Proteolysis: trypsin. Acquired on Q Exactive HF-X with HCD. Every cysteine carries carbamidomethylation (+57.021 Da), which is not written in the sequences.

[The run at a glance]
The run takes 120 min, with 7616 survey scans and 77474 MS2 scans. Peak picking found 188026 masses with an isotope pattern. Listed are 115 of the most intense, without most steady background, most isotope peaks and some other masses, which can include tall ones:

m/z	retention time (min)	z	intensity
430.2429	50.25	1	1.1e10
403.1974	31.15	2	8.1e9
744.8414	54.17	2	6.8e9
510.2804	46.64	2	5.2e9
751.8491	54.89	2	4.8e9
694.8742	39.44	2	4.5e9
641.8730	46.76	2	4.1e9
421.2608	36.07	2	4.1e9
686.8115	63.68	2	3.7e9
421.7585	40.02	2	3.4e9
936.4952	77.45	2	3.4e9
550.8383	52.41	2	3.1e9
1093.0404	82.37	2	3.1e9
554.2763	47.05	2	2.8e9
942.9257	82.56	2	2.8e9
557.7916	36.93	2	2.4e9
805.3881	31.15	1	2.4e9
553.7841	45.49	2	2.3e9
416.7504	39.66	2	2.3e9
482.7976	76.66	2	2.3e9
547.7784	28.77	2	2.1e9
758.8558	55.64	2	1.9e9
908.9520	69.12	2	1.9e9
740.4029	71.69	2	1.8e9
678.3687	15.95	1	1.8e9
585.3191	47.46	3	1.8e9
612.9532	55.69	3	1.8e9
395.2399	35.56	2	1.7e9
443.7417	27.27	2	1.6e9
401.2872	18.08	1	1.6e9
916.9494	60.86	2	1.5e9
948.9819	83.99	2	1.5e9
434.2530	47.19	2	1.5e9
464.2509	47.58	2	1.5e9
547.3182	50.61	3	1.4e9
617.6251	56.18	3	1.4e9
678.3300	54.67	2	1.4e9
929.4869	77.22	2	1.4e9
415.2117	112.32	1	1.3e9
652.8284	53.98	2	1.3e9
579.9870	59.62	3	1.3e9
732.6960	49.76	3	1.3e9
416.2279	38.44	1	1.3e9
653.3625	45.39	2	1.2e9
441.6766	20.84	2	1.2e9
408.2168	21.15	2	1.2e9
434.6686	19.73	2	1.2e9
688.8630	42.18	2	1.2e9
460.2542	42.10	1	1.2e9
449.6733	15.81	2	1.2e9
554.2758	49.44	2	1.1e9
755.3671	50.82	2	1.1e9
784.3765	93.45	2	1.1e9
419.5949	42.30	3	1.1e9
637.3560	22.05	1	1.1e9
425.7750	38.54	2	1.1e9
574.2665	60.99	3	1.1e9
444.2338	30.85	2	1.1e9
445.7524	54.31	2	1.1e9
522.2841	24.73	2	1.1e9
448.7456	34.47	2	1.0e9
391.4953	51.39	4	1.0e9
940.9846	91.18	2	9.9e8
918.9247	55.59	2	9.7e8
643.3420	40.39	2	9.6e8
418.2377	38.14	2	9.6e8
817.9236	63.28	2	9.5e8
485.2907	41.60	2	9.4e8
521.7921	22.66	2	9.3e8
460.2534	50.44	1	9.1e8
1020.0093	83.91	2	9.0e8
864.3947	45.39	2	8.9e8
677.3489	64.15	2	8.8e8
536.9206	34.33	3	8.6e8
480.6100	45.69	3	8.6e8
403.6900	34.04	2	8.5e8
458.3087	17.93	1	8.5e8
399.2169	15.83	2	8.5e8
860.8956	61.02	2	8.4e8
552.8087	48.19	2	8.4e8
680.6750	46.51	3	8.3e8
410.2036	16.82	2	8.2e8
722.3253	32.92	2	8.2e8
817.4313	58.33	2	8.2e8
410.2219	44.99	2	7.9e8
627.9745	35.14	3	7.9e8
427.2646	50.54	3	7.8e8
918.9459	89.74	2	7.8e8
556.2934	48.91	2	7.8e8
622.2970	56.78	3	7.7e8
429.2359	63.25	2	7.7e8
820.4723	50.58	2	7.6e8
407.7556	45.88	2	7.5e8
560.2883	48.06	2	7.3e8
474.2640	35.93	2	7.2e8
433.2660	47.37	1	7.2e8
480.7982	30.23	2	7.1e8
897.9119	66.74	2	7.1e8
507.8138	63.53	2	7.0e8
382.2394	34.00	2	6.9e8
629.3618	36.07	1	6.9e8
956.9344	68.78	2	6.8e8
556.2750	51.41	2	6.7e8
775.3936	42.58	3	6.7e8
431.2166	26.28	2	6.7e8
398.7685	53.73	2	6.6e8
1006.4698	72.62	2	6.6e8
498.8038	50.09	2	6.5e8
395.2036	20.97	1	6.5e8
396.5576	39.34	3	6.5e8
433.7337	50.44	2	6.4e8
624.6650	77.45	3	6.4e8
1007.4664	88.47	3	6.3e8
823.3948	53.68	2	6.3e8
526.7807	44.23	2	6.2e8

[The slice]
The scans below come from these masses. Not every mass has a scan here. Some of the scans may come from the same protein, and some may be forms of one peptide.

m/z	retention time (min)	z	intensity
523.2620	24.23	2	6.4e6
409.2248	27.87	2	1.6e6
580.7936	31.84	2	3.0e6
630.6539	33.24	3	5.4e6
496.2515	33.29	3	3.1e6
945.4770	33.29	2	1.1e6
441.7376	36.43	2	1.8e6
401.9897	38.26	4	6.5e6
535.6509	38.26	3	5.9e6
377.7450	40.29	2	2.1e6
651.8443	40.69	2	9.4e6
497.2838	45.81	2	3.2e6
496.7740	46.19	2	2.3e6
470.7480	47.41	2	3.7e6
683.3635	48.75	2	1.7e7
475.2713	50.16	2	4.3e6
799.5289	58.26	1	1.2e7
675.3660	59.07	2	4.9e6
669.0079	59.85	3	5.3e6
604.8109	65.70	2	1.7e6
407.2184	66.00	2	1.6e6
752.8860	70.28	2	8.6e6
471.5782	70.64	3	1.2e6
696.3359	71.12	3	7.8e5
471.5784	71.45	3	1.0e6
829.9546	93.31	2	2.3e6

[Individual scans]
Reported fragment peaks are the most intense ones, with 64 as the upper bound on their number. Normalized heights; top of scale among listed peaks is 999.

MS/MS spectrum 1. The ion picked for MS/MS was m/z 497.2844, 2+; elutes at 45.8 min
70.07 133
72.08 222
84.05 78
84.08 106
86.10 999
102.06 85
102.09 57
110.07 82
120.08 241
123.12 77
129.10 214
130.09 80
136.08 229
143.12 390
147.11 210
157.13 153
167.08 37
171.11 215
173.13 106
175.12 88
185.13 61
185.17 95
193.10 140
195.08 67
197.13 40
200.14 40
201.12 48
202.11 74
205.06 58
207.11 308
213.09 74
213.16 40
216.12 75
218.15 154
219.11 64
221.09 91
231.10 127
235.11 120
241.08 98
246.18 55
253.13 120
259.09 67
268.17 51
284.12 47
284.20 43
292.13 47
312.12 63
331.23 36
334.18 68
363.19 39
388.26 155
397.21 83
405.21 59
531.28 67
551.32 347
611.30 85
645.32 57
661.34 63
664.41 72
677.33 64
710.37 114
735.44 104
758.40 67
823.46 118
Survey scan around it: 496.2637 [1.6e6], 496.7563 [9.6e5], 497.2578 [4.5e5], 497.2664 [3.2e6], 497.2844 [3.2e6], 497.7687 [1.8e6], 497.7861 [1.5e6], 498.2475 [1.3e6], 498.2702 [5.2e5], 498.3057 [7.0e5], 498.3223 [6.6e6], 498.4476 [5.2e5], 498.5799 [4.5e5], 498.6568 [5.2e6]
Identified fragments: y1 147.11, y2 246.18, y5 611.30, y6 710.37, y7 823.46, b2 171.11, b3 284.20, y1-H2O 129.10, y1-NH3 130.09, a2 143.12, imm(V) 72.08, imm(K-NH3) 84.08, imm(L/I) 86.10, imm(Y) 136.08
Possible identities:
#1 AVIVDSYVK, 99%
Further peaks fit a co-eluting peptide: EEAIYGLAK, charge 2, m/z 497.27; its peaks: y2 218.15, b2 259.09, y3 331.23, y4 388.26, y5 551.32, y6 664.41, y7 735.44

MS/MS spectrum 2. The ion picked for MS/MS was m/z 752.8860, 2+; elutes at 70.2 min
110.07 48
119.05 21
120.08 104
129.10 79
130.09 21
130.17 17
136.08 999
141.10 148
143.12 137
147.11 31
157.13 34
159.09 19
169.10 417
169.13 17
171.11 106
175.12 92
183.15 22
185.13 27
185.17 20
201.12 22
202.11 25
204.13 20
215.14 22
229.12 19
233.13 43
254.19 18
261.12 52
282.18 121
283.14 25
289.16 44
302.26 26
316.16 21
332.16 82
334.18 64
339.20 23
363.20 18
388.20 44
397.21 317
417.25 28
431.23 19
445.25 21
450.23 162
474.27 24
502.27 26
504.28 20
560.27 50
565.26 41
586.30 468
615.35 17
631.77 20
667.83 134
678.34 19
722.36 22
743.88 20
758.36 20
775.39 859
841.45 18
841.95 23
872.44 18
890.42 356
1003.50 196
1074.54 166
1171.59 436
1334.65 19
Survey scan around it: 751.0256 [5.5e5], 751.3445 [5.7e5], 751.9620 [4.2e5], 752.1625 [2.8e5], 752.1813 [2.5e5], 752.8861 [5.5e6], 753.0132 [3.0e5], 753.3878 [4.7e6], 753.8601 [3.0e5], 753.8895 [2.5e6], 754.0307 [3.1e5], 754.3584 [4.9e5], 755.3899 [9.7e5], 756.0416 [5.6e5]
Identified fragments: y1 175.12, y3 363.20, y4 450.23, y5 565.26, y6 678.34, y7 775.39, y7(2+) 388.20, y8 890.42, y9 1003.50, y10 1074.54, y11 1171.59, y11(2+) 586.30, y12 1334.65, y12(2+) 667.83, b2 171.11, b3 334.18, b4 431.23, b5 502.27, b6 615.35, y7-NH3 758.36, b3-H2O 316.16, a2 143.12, a5 474.27, precursor-H2O(2+) 743.88, internal-PA-CO 141.10, internal-AI-CO 157.13, internal-PA 169.10, internal-AI 185.13, internal-ID-CO 201.12, internal-ID 229.12, internal-YP-CO 233.13, internal-YP 261.12, internal-PAI 282.18, internal-YPA 332.16, internal-PAID 397.21, internal-IYPA 445.25, imm(Y) 136.08
Possible identities:
#1 GIYPAIDPLDSTSR, 99%

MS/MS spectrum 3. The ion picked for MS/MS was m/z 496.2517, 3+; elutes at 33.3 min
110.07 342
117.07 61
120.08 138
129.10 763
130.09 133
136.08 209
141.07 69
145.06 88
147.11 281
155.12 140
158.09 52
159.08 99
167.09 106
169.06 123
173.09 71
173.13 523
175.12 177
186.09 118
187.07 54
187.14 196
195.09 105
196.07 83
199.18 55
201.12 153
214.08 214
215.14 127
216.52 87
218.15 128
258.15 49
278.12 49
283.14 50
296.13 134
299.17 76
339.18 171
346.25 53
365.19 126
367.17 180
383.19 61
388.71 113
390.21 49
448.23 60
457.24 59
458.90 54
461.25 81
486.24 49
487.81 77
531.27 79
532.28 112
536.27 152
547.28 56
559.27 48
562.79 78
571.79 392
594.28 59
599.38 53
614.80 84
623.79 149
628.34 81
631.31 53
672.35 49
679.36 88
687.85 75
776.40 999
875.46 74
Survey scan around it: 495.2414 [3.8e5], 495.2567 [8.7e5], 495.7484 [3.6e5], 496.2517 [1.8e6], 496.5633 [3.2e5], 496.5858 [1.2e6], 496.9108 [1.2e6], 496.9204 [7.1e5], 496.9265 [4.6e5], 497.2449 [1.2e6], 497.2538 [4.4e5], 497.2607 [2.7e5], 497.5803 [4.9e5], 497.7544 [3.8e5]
Identified fragments: y1 175.12, y4 390.21, y5 461.25, y6 532.28, y7 679.36, y8 776.40, y8(2+) 388.71, y9(2+) 457.24, y11(2+) 536.27, y12(2+) 571.79, y13(2+) 628.34, b2 145.06, y1-NH3 158.09, y9-H2O(2+) 448.23, y12-H2O(2+) 562.79, b3-H2O 214.08, a2 117.07, internal-TGH 296.13, internal-ATGH 367.17, imm(H) 110.07, imm(F) 120.08
Possible identities:
#1 GSSLATGHPFAATGGR, 99%

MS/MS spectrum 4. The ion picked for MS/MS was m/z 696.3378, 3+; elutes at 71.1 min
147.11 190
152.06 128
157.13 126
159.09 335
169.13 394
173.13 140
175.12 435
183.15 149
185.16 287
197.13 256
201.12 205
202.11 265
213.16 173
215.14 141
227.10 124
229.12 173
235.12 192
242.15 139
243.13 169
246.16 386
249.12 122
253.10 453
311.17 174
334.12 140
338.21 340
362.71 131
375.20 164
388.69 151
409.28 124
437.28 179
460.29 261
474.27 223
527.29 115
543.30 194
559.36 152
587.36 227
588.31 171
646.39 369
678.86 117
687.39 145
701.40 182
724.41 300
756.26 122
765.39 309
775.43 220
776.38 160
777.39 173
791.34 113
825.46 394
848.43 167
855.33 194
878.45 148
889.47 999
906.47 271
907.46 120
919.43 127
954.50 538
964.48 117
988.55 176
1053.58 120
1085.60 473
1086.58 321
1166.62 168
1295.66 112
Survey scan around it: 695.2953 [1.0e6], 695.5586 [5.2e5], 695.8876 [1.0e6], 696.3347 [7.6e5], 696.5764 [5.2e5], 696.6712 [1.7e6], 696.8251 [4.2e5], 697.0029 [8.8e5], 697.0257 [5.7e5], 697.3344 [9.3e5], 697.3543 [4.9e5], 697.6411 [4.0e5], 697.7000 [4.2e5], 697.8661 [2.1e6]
Identified fragments: y1 175.12, y4 460.29, y5 559.36, y6 646.39, y7 775.43, y8 889.47, y9 988.55, y10 1085.60, y10(2+) 543.30, b7 855.33, b7-CH4SO 791.34, internal-PVN 311.17
Possible identities:
#1 QFEM[Oxidation]M[Oxidation]GVFPVNESVAITR, 99%

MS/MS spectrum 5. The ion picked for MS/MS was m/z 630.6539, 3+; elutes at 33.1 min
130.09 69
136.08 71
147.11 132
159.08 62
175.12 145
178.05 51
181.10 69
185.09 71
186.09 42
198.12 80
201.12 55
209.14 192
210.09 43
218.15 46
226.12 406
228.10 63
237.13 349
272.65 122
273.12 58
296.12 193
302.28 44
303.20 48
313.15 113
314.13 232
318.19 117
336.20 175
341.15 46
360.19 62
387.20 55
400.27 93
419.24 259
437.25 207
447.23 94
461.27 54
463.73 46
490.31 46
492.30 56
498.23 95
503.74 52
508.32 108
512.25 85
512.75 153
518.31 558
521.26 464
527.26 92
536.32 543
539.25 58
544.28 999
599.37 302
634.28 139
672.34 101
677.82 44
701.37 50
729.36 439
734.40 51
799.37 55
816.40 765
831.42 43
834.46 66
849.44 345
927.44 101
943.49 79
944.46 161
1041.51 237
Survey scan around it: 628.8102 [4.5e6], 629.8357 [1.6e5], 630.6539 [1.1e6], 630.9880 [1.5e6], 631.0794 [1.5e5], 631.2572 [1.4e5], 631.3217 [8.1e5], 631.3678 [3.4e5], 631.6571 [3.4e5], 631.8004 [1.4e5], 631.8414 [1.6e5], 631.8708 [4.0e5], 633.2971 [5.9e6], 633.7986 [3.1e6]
Identified fragments: y1 175.12, y4 447.23, y5 544.28, y5(2+) 272.65, y6 672.34, y7 729.36, y8 816.40, y9 944.46, y10 1041.51, y10(2+) 521.26, y13(2+) 677.82, b2 237.13, b3 336.20, b4 437.25, b5 536.32, b8 849.44, y5-NH3 527.26, y8-NH3 799.37, y9-H2O(2+) 463.73, y10-H2O(2+) 512.25, y10-NH3(2+) 512.75, b3-H2O 318.19, b4-H2O 419.24, b5-H2O 518.31, a2 209.14, a5 508.32, internal-PS 185.09, internal-GQ 186.09, internal-PQ-CO 198.12, internal-VT 201.12, internal-PQ 226.12, internal-QSG 273.12, internal-PTD-H2O 296.12, internal-PQS 313.15, internal-PTD 314.13, internal-DPQ 341.15, internal-PQSGQ 498.23, internal-PTDPQ 539.25
Possible identities:
#1 HVVTVPTDPQSGQPSGQR, 99%

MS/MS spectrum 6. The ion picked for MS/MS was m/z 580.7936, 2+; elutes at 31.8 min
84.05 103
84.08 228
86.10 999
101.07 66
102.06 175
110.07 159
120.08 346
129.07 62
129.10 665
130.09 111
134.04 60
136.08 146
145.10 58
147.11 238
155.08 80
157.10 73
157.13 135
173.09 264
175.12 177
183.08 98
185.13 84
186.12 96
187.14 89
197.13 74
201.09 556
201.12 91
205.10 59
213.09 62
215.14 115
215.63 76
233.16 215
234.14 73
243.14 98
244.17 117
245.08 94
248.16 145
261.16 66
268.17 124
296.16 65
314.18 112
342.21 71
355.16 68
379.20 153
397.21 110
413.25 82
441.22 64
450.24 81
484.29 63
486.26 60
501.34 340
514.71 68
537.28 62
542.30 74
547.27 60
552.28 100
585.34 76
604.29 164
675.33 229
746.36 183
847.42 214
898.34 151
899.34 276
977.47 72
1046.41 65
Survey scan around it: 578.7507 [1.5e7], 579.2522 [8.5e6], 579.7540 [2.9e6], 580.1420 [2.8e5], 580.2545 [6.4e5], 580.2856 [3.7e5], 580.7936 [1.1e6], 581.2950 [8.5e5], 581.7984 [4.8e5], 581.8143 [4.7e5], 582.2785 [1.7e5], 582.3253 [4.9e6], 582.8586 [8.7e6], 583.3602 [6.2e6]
Identified fragments: y1 134.04, y5 547.27, y6 604.29, y7 675.33, y8 746.36, y9 847.42, b2 201.09, y2-H2O 245.08, b2-H2O 183.08, b3-H2O 296.16, b4-H2O 397.21, a1 102.06, a2 173.09, internal-GGK 243.14, internal-GGKV 342.21, imm(E-H2O) 84.05, imm(K-NH3) 84.08, imm(L/I) 86.10
Possible identities:
#1 EAITAAGGKVED, 99%

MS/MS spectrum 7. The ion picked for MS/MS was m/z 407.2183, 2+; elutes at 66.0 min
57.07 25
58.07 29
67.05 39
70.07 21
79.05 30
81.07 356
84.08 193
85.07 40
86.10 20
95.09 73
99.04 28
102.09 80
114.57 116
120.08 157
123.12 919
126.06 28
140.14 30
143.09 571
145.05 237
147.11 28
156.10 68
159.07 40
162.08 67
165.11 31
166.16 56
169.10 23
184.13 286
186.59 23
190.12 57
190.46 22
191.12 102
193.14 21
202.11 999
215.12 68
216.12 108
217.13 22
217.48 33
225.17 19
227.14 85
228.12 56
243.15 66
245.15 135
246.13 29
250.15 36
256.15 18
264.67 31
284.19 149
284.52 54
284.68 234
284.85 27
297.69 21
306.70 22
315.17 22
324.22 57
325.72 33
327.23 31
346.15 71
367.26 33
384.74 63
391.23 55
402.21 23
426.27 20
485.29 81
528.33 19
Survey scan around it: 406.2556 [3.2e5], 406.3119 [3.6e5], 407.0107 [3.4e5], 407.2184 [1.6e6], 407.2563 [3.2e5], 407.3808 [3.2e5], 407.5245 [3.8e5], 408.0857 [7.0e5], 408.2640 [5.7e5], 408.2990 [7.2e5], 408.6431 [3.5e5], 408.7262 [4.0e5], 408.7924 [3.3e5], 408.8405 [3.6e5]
Identified fragments: y1 147.11, y3 391.23, a2 191.12, imm(P) 70.07, imm(K-NH3) 84.08, imm(F) 120.08
Possible identities:
#1 AFGFPFK, 70%
#2 none of these, 30%

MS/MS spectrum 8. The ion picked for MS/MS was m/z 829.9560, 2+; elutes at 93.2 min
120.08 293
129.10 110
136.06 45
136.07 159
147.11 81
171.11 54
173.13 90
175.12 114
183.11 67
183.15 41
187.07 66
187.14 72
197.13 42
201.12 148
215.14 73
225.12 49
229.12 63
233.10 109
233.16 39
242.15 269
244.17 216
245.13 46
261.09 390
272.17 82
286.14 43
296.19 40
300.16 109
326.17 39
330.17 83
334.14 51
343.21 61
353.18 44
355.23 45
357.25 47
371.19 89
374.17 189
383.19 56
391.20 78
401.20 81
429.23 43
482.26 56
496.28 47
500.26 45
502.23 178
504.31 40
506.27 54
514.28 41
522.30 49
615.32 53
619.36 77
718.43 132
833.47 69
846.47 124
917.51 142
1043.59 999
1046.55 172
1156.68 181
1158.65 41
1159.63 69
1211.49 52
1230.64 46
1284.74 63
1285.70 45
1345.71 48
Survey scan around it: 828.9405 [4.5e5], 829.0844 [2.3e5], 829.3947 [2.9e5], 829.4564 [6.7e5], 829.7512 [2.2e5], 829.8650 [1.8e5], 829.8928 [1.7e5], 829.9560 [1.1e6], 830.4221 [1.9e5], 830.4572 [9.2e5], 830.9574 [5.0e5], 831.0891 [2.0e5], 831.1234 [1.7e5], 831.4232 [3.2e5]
Identified fragments: y1 147.11, y2 244.17, y3 357.25, y4 504.31, y5 619.36, y6 718.43, y8 846.47, y9 917.51, y10 1046.55, y11 1159.63, y13 1345.71, b2 201.12, b4 429.23, b5 500.26, y1-H2O 129.10, b2-H2O 183.11, b3-H2O 296.19, b5-H2O 482.26, a2 173.13, internal-AVD 286.14, internal-LDA 300.16, internal-TLD 330.17, internal-LEAG 371.19, internal-TLDA 401.20, imm(F) 120.08
Possible identities:
#1 VTLDALEAGAVDFLPK, 99%
Further peaks fit a co-eluting peptide: MELQLPLDVIYAPR, charge 2, m/z 829.45; its peaks: y1 175.12, b2 261.09, b3 374.17, b4 502.23, y4 506.27, b5 615.32, y9 1043.59, y10 1156.68, y11 1284.74

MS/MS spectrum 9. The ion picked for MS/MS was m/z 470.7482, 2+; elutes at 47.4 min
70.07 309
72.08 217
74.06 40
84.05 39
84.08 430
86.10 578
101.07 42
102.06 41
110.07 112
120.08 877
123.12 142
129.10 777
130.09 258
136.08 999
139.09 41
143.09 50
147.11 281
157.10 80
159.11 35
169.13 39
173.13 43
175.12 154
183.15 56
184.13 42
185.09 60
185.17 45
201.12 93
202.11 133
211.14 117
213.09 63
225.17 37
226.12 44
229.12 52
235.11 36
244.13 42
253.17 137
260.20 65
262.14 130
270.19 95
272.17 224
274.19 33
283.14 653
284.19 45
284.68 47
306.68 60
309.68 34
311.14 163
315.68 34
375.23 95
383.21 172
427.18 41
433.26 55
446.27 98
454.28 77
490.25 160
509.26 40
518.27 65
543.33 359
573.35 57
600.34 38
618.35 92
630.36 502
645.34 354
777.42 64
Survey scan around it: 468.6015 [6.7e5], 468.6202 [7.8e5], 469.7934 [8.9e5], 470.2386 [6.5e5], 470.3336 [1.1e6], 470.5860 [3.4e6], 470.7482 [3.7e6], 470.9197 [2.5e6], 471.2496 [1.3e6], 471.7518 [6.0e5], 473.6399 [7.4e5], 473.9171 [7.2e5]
Identified fragments: y1 175.12, y4 446.27, y5 543.33, y5(2+) 272.17, y6 630.36, y6(2+) 315.68, y7 777.42, b2 311.14, y6-H2O(2+) 306.68, a2 283.14, internal-SP-CO 157.10, internal-SL-CO 173.13, internal-SP 185.09, internal-SL 201.12, internal-FS 235.11, imm(P) 70.07, imm(L/I) 86.10, imm(F) 120.08, imm(Y) 136.08
Possible identities:
#1 YFSPASLR, 99%
Further peaks fit a co-eluting peptide: IRYPDFKDLDK, charge 3, m/z 470.59; its peaks: y1 147.11, y2 262.14, b2 270.19, b3 433.26, y4 490.25, y5 618.35, b5 645.34

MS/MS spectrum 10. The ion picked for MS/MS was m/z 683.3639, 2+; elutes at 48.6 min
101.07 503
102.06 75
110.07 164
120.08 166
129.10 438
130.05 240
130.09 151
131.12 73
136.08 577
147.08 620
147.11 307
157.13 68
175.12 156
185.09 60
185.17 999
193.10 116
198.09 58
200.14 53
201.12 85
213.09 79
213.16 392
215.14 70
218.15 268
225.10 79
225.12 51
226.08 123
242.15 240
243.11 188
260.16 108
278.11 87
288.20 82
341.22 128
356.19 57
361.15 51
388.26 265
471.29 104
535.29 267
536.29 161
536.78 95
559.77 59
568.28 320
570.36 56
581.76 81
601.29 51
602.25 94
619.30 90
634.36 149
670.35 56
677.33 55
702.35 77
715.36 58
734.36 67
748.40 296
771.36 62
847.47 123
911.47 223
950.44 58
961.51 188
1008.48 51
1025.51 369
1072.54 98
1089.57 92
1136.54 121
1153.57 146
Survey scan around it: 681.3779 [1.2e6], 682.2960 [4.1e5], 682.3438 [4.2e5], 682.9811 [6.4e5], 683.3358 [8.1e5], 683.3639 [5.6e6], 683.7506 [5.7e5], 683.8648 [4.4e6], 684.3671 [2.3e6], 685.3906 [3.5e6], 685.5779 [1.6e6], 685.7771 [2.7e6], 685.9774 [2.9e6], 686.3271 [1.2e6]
Identified fragments: y1 147.11, y2 218.15, y4 388.26, y5 535.29, y6 634.36, y7 748.40, y8 911.47, y9 1025.51, y10 1153.57, b2 213.16, b3 341.22, y1-H2O 129.10, y1-NH3 130.09, y2-H2O 200.14, y2-NH3 201.12, y5-CH4SO 471.29, y6-CH4SO 570.36, y8-CH4SO 847.47, y9-CH4SO 961.51, y9-NH3 1008.48, y10-CH4SO 1089.57, y10-NH3 1136.54, a2 185.17, internal-LQ 242.15, internal-QN 243.11, internal-NY 278.11, internal-LQN 356.19, internal-NVM[Oxidation] 361.15, imm(Q) 101.07, imm(Y) 136.08
Possible identities:
#1 VLQNYNVM[Oxidation]GLAK, 99%

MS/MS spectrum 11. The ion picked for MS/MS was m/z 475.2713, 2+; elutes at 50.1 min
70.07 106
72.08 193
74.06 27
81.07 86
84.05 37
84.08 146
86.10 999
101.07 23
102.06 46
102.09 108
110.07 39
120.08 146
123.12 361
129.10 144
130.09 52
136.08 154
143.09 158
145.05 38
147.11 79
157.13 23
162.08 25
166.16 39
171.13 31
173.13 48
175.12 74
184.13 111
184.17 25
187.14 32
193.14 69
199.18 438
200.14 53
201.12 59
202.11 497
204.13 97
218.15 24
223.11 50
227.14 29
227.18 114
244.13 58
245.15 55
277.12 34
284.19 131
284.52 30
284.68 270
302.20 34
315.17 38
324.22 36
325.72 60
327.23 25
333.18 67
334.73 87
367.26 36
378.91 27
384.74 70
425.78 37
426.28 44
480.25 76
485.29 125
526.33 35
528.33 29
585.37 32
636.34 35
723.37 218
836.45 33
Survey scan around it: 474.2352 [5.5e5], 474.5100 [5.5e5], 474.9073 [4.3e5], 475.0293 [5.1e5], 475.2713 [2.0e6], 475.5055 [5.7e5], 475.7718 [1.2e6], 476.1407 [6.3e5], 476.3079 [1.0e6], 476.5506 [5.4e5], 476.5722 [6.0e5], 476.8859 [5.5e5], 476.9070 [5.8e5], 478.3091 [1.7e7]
Identified fragments: y1 147.11, y2 204.13, y3 333.18, y4 480.25, y6 636.34, y7 723.37, y8 836.45, b2 227.18, y1-H2O 129.10, y1-NH3 130.09, y3-H2O 315.17, a2 199.18, internal-SGV 244.13, imm(V) 72.08, imm(E-H2O) 84.05, imm(K-NH3) 84.08, imm(L/I) 86.10, imm(E) 102.06, imm(F) 120.08
Possible identities:
#1 ILSGVFEGK, 99%

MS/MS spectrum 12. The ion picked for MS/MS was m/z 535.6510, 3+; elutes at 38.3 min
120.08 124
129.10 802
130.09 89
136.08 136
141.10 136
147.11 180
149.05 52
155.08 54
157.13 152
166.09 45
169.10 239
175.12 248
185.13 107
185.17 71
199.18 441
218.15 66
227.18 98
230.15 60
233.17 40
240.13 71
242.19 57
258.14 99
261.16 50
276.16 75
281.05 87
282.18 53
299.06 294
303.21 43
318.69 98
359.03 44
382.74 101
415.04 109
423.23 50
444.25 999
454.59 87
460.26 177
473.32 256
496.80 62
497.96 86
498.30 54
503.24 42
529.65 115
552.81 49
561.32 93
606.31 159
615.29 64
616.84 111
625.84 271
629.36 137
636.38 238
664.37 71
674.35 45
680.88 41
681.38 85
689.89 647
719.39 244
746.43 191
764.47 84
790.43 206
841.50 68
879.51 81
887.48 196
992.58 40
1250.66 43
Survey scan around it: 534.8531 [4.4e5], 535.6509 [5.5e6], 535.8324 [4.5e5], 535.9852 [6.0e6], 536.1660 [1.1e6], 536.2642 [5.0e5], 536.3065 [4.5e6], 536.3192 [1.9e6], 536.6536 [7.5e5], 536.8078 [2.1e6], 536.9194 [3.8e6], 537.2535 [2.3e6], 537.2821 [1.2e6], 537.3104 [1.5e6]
Identified fragments: y1 147.11, y2 303.21, y4 473.32, y5 636.38, y5(2+) 318.69, y8 992.58, y8(2+) 496.80, y12(2+) 689.89, y12(3+) 460.26, y13(2+) 746.43, y13(3+) 497.96, b2 227.18, y1-H2O 129.10, y1-NH3 130.09, y12-H2O(2+) 680.88, y12-NH3(2+) 681.38, a2 199.18, precursor-H2O(3+) 529.65, internal-ISKD 444.25, imm(Y) 136.08
Possible identities:
#1 LIDAISKDIYGLRK, 99%
Further peaks fit a co-eluting peptide: LAPALSEAATK, charge 2, m/z 536.31; its peaks: b2 185.13, b3 282.18, y6 606.31, y7 719.39, y8 790.43, y9 887.48

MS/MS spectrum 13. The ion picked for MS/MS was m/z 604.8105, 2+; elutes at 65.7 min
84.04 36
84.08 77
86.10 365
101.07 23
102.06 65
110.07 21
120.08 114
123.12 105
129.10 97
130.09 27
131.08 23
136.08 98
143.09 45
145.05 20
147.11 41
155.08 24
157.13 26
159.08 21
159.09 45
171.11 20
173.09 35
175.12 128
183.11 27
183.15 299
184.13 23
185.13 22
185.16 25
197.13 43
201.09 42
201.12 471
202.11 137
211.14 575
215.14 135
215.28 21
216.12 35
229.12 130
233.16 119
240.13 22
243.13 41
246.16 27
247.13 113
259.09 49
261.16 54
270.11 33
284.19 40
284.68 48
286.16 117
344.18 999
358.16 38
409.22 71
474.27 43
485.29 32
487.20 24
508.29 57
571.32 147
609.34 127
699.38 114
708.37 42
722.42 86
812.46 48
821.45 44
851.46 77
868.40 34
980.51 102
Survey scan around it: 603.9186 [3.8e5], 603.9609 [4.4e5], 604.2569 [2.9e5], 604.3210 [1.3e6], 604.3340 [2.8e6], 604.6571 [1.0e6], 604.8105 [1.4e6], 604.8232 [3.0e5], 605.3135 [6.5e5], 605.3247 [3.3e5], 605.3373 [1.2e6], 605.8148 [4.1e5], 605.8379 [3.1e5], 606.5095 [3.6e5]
Identified fragments: y1 175.12, y5 609.34, y6 722.42, y7 851.46, y8 980.51, b2 229.12, b3 358.16, b4 487.20, a1 102.06, a2 201.12, imm(E-H2O) 84.04, imm(L/I) 86.10, imm(Y) 136.08
Possible identities:
#1 EVEELSYAIR, 30%
#2 VEELETYLGR, 25%
#3 none of these, 45%
The evidence is split between these peptides.
Further peaks fit a co-eluting peptide: ELADAEKEILGAPGLER, charge 3, m/z 604.32; its peaks: b2 243.13, y4 474.27, y5 571.32, y7 699.38, y8 812.46

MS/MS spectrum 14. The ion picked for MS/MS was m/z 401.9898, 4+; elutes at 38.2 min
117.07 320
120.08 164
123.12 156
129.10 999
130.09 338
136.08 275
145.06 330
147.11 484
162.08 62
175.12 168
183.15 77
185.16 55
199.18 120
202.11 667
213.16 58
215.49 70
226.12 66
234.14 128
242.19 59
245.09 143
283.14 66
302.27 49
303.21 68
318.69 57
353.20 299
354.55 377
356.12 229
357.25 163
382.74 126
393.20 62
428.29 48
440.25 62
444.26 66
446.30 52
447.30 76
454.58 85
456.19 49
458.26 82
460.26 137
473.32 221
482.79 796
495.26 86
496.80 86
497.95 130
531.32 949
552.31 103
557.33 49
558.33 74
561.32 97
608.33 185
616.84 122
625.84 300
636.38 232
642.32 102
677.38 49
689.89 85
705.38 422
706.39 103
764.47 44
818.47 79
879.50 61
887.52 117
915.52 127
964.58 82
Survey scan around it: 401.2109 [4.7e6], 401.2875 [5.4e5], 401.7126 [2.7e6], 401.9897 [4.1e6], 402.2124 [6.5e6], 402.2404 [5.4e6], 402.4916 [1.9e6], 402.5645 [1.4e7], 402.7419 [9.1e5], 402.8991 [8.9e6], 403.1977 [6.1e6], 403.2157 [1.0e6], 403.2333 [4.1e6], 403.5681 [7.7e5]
Same neutral mass as scan 12, at another charge and at about the same time. Recurring here: scan 12's y2, y4, y5, y5(2+), y8(2+), y12(2+), y12(3+) and y13(3+).
Identified fragments: y1 147.11, y2 303.21, y4 473.32, y5 636.38, y5(2+) 318.69, y8(2+) 496.80, y12(2+) 689.89, y12(3+) 460.26, y13(3+) 497.95, y1-H2O 129.10, y1-NH3 130.09, a2 199.18, imm(Y) 136.08
Possible identities:
#1 LIDAISKDIYGLRK, 99%

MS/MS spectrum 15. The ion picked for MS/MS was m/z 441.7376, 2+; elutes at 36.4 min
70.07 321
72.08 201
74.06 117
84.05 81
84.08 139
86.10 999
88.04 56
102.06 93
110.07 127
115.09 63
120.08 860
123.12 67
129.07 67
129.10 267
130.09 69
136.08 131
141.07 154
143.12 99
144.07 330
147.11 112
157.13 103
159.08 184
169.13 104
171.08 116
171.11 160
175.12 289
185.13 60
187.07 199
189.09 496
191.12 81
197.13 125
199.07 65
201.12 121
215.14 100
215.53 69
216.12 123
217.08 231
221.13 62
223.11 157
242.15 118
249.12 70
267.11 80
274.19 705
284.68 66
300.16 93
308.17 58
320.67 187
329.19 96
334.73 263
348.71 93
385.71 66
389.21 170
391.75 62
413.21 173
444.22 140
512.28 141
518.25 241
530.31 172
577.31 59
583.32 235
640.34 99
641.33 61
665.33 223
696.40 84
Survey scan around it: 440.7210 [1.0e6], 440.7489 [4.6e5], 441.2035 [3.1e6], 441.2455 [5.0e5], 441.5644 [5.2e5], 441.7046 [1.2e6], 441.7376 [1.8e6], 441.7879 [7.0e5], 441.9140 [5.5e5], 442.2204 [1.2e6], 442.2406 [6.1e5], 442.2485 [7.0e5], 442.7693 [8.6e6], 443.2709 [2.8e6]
Identified fragments: y1 147.11, y3 413.21, y5 583.32, y6 640.34, y6(2+) 320.67, b3 300.16, y1-H2O 129.10, y1-NH3 130.09, a1 102.06, a2 215.14, internal-GLH 308.17, imm(E-H2O) 84.05, imm(K-NH3) 84.08, imm(L/I) 86.10, imm(H) 110.07
Possible identities:
#1 ELGGLHEK, 40%
#2 none of these, 60%

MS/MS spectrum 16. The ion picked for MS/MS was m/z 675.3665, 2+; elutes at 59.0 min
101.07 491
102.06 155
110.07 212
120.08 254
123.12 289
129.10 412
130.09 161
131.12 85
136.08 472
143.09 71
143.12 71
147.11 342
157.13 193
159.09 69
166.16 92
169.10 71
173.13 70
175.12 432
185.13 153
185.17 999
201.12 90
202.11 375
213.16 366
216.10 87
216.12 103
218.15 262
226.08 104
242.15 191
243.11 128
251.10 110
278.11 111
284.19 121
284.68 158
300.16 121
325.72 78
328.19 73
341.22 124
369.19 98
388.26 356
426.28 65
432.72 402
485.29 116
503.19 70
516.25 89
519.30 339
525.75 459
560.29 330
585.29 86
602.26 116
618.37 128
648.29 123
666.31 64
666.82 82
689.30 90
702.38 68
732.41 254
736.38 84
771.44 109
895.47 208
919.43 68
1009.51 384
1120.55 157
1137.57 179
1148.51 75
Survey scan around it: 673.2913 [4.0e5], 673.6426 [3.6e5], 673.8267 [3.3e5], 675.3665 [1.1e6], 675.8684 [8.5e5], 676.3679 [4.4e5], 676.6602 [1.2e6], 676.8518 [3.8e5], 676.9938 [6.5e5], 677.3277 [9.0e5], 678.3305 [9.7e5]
Relative to scan 10, the neutral mass is about 15.99 Da lighter. Shared peaks include that scan's b2, b3, y1, y2 and y4. Shifted by that mass: scan 10's y5 to 519.30, y6 to 618.37, y7 to 732.41, y8 to 895.47, y9 to 1009.51.
Identified fragments: y1 147.11, y2 218.15, y4 388.26, y5 519.30, y6 618.37, y7 732.41, y8 895.47, y9 1009.51, y10 1137.57, b2 213.16, b3 341.22, y1-H2O 129.10, y1-NH3 130.09, y2-NH3 201.12, y10-NH3 1120.55, a2 185.17, internal-GLA 242.15, imm(Q) 101.07, imm(Y) 136.08
Possible identities:
#1 VLQNYNVMGLAK, 99%

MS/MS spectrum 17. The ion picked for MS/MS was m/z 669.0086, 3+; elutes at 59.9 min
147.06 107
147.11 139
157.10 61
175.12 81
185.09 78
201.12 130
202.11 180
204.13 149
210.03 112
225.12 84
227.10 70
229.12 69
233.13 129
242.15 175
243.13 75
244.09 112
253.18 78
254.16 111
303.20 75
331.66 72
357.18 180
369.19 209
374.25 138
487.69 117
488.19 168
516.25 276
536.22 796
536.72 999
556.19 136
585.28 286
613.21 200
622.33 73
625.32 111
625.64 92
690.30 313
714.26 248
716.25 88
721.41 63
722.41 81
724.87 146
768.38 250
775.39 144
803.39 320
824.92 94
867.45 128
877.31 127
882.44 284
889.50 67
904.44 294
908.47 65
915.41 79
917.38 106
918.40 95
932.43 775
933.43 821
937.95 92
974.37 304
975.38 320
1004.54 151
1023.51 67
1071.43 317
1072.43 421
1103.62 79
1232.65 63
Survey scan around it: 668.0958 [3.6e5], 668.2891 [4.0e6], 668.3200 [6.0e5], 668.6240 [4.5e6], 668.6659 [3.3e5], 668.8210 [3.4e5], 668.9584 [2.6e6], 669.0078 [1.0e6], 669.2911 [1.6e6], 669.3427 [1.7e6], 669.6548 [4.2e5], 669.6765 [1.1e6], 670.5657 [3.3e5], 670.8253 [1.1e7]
Identified fragments: y1 147.11, y2 204.13, y3 303.20, y9 1004.54, y13(2+) 724.87, y14(2+) 768.38, y15(2+) 824.92, y16(2+) 882.44, b2 242.15, b3 357.18, y17-NH3(2+) 937.95, b2-NH3 225.12
Possible identities:
#1 IQDLSSDELDTLRSEVGK, 99%

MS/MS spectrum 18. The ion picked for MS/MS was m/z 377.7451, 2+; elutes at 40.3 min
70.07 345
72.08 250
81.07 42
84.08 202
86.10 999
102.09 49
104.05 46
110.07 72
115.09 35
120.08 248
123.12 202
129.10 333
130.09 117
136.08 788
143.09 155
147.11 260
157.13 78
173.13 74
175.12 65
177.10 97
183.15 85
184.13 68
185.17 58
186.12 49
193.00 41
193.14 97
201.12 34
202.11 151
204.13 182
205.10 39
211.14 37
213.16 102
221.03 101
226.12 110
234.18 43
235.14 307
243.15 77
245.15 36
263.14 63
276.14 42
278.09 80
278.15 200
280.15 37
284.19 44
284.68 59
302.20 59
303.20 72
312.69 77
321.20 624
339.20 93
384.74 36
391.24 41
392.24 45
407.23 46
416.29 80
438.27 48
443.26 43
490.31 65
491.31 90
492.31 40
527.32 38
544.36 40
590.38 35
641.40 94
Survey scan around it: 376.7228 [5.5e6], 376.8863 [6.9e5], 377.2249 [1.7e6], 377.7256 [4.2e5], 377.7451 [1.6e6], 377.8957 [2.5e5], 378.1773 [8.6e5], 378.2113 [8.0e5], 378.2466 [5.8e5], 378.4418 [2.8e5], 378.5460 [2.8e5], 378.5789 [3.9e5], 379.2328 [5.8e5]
Identified fragments: none
Possible identities: no confident match

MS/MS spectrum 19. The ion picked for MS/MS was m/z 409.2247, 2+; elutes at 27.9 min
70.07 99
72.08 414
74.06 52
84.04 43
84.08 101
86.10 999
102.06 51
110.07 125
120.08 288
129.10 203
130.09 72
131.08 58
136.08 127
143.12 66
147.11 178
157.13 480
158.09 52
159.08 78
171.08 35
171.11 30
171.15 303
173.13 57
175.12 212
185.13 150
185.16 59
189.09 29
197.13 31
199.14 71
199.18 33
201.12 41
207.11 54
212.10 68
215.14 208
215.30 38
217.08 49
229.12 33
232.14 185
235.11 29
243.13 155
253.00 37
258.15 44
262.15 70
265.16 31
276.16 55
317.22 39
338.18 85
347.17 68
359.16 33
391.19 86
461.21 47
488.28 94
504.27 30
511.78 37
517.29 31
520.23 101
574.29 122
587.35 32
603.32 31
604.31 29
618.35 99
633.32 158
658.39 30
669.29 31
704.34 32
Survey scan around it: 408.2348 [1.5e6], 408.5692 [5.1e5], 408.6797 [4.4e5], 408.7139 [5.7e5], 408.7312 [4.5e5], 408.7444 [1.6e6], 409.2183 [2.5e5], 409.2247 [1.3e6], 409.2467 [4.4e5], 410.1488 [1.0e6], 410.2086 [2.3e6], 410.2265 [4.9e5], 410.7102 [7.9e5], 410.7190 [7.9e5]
Identified fragments: y1 175.12, y2 262.15, y3 391.19, y4 520.23, y5 633.32, b2 185.13, y1-NH3 158.09, a2 157.13, imm(E-H2O) 84.04, imm(L/I) 86.10, imm(E) 102.06
Possible identities:
#1 AILEESR, 95%

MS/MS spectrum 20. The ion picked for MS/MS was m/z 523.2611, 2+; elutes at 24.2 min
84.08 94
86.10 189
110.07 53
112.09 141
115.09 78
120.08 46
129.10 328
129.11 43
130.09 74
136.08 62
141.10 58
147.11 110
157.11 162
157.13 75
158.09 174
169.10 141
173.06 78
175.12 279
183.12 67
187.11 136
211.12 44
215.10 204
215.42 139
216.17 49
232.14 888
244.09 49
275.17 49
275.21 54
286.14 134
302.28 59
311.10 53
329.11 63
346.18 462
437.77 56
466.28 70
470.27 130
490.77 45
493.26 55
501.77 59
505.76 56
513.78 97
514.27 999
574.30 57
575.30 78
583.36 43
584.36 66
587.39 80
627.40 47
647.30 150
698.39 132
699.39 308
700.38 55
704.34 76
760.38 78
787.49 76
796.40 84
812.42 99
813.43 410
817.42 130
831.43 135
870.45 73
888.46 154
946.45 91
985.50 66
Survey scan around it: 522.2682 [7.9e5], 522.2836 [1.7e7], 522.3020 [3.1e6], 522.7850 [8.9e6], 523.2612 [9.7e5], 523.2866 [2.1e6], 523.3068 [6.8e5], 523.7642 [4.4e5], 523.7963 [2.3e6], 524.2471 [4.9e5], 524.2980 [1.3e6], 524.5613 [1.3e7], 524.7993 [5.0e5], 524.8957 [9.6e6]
Identified fragments: none
Possible identities: no reliable match

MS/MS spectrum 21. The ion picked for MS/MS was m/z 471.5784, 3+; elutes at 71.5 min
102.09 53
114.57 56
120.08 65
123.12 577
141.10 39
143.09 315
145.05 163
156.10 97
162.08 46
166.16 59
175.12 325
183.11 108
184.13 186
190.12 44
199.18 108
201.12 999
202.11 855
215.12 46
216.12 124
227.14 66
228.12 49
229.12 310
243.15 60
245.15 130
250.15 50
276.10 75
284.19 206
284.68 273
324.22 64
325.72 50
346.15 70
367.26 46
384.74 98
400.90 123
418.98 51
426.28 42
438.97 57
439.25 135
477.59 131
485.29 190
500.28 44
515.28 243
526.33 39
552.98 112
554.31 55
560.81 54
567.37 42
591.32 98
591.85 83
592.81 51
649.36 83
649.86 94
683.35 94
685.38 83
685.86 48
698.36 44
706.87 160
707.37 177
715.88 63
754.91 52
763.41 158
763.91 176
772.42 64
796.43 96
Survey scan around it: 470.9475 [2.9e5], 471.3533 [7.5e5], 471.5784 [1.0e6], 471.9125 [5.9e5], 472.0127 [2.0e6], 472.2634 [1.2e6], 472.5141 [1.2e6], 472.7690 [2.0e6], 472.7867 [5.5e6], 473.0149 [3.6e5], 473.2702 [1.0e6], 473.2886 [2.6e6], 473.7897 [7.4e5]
Identified fragments: y1 175.12, y4 554.31, y5 683.35, y6 796.43
Possible identities:
#1 M[Oxidation]STPAIIEHIER, 90%

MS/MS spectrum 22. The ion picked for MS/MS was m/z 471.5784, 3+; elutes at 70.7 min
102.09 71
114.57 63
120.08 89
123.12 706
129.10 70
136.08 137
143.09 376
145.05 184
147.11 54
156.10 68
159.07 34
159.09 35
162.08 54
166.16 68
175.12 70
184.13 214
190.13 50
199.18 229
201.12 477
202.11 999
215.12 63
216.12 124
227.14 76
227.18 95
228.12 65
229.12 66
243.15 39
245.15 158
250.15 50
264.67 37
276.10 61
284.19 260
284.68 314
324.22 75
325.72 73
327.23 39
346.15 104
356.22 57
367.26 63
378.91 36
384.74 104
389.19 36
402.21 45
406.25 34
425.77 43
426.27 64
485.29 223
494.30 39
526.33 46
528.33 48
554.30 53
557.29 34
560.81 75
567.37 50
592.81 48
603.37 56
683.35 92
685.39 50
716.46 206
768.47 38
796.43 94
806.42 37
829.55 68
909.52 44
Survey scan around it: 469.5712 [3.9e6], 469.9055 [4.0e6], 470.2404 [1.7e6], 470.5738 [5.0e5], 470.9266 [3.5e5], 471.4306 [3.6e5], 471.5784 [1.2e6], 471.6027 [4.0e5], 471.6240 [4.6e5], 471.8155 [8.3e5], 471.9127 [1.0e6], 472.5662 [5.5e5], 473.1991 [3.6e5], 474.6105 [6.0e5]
The same precursor as scan 21. The peaks in common include that scan's y1, y4, y5 and y6.
Identified fragments: y1 175.12, y4 554.30, y5 683.35, y6 796.43, y7 909.52
Possible identities:
#1 M[Oxidation]STPAIIEHIER, 90%

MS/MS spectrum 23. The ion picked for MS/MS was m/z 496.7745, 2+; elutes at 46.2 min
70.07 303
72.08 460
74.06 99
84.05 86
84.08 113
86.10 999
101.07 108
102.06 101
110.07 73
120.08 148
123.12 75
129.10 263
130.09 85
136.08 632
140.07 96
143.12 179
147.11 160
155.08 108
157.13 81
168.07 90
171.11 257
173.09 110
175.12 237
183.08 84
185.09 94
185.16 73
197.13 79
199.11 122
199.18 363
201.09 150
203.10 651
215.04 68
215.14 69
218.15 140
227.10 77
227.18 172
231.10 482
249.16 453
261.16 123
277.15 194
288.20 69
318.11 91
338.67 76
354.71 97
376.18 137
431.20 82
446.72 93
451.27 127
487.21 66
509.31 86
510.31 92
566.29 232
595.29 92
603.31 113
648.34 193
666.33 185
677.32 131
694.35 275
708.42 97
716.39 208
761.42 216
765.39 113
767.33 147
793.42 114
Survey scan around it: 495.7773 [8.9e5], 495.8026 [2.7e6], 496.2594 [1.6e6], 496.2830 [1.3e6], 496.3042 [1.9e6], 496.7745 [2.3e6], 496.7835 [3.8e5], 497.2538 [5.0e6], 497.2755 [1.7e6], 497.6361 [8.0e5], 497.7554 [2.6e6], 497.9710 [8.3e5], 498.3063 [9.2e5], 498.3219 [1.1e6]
Identified fragments: none
Possible identities: none found

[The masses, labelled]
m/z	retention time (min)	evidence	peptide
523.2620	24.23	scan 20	no label
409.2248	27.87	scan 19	AILEESR
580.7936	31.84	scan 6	EAITAAGGKVED
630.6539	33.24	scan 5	HVVTVPTDPQSGQPSGQR
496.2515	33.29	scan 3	GSSLATGHPFAATGGR
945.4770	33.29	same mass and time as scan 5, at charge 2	HVVTVPTDPQSGQPSGQR
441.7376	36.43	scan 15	ELGGLHEK (only a guess)
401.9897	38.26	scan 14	LIDAISKDIYGLRK
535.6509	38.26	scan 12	LIDAISKDIYGLRK
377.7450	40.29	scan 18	no label
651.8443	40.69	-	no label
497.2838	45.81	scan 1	AVIVDSYVK
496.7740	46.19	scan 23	no label
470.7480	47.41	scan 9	YFSPASLR
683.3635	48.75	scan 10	VLQNYNVM[Oxidation]GLAK
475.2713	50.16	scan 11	ILSGVFEGK
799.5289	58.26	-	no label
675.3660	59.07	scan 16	VLQNYNVMGLAK
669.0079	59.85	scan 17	IQDLSSDELDTLRSEVGK
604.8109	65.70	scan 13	EVEELSYAIR (only a guess)
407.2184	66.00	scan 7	AFGFPFK (uncertain)
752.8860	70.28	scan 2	GIYPAIDPLDSTSR
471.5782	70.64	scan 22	M[Oxidation]STPAIIEHIER
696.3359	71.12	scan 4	QFEM[Oxidation]M[Oxidation]GVFPVNESVAITR
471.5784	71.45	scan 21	M[Oxidation]STPAIIEHIER
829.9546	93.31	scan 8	VTLDALEAGAVDFLPK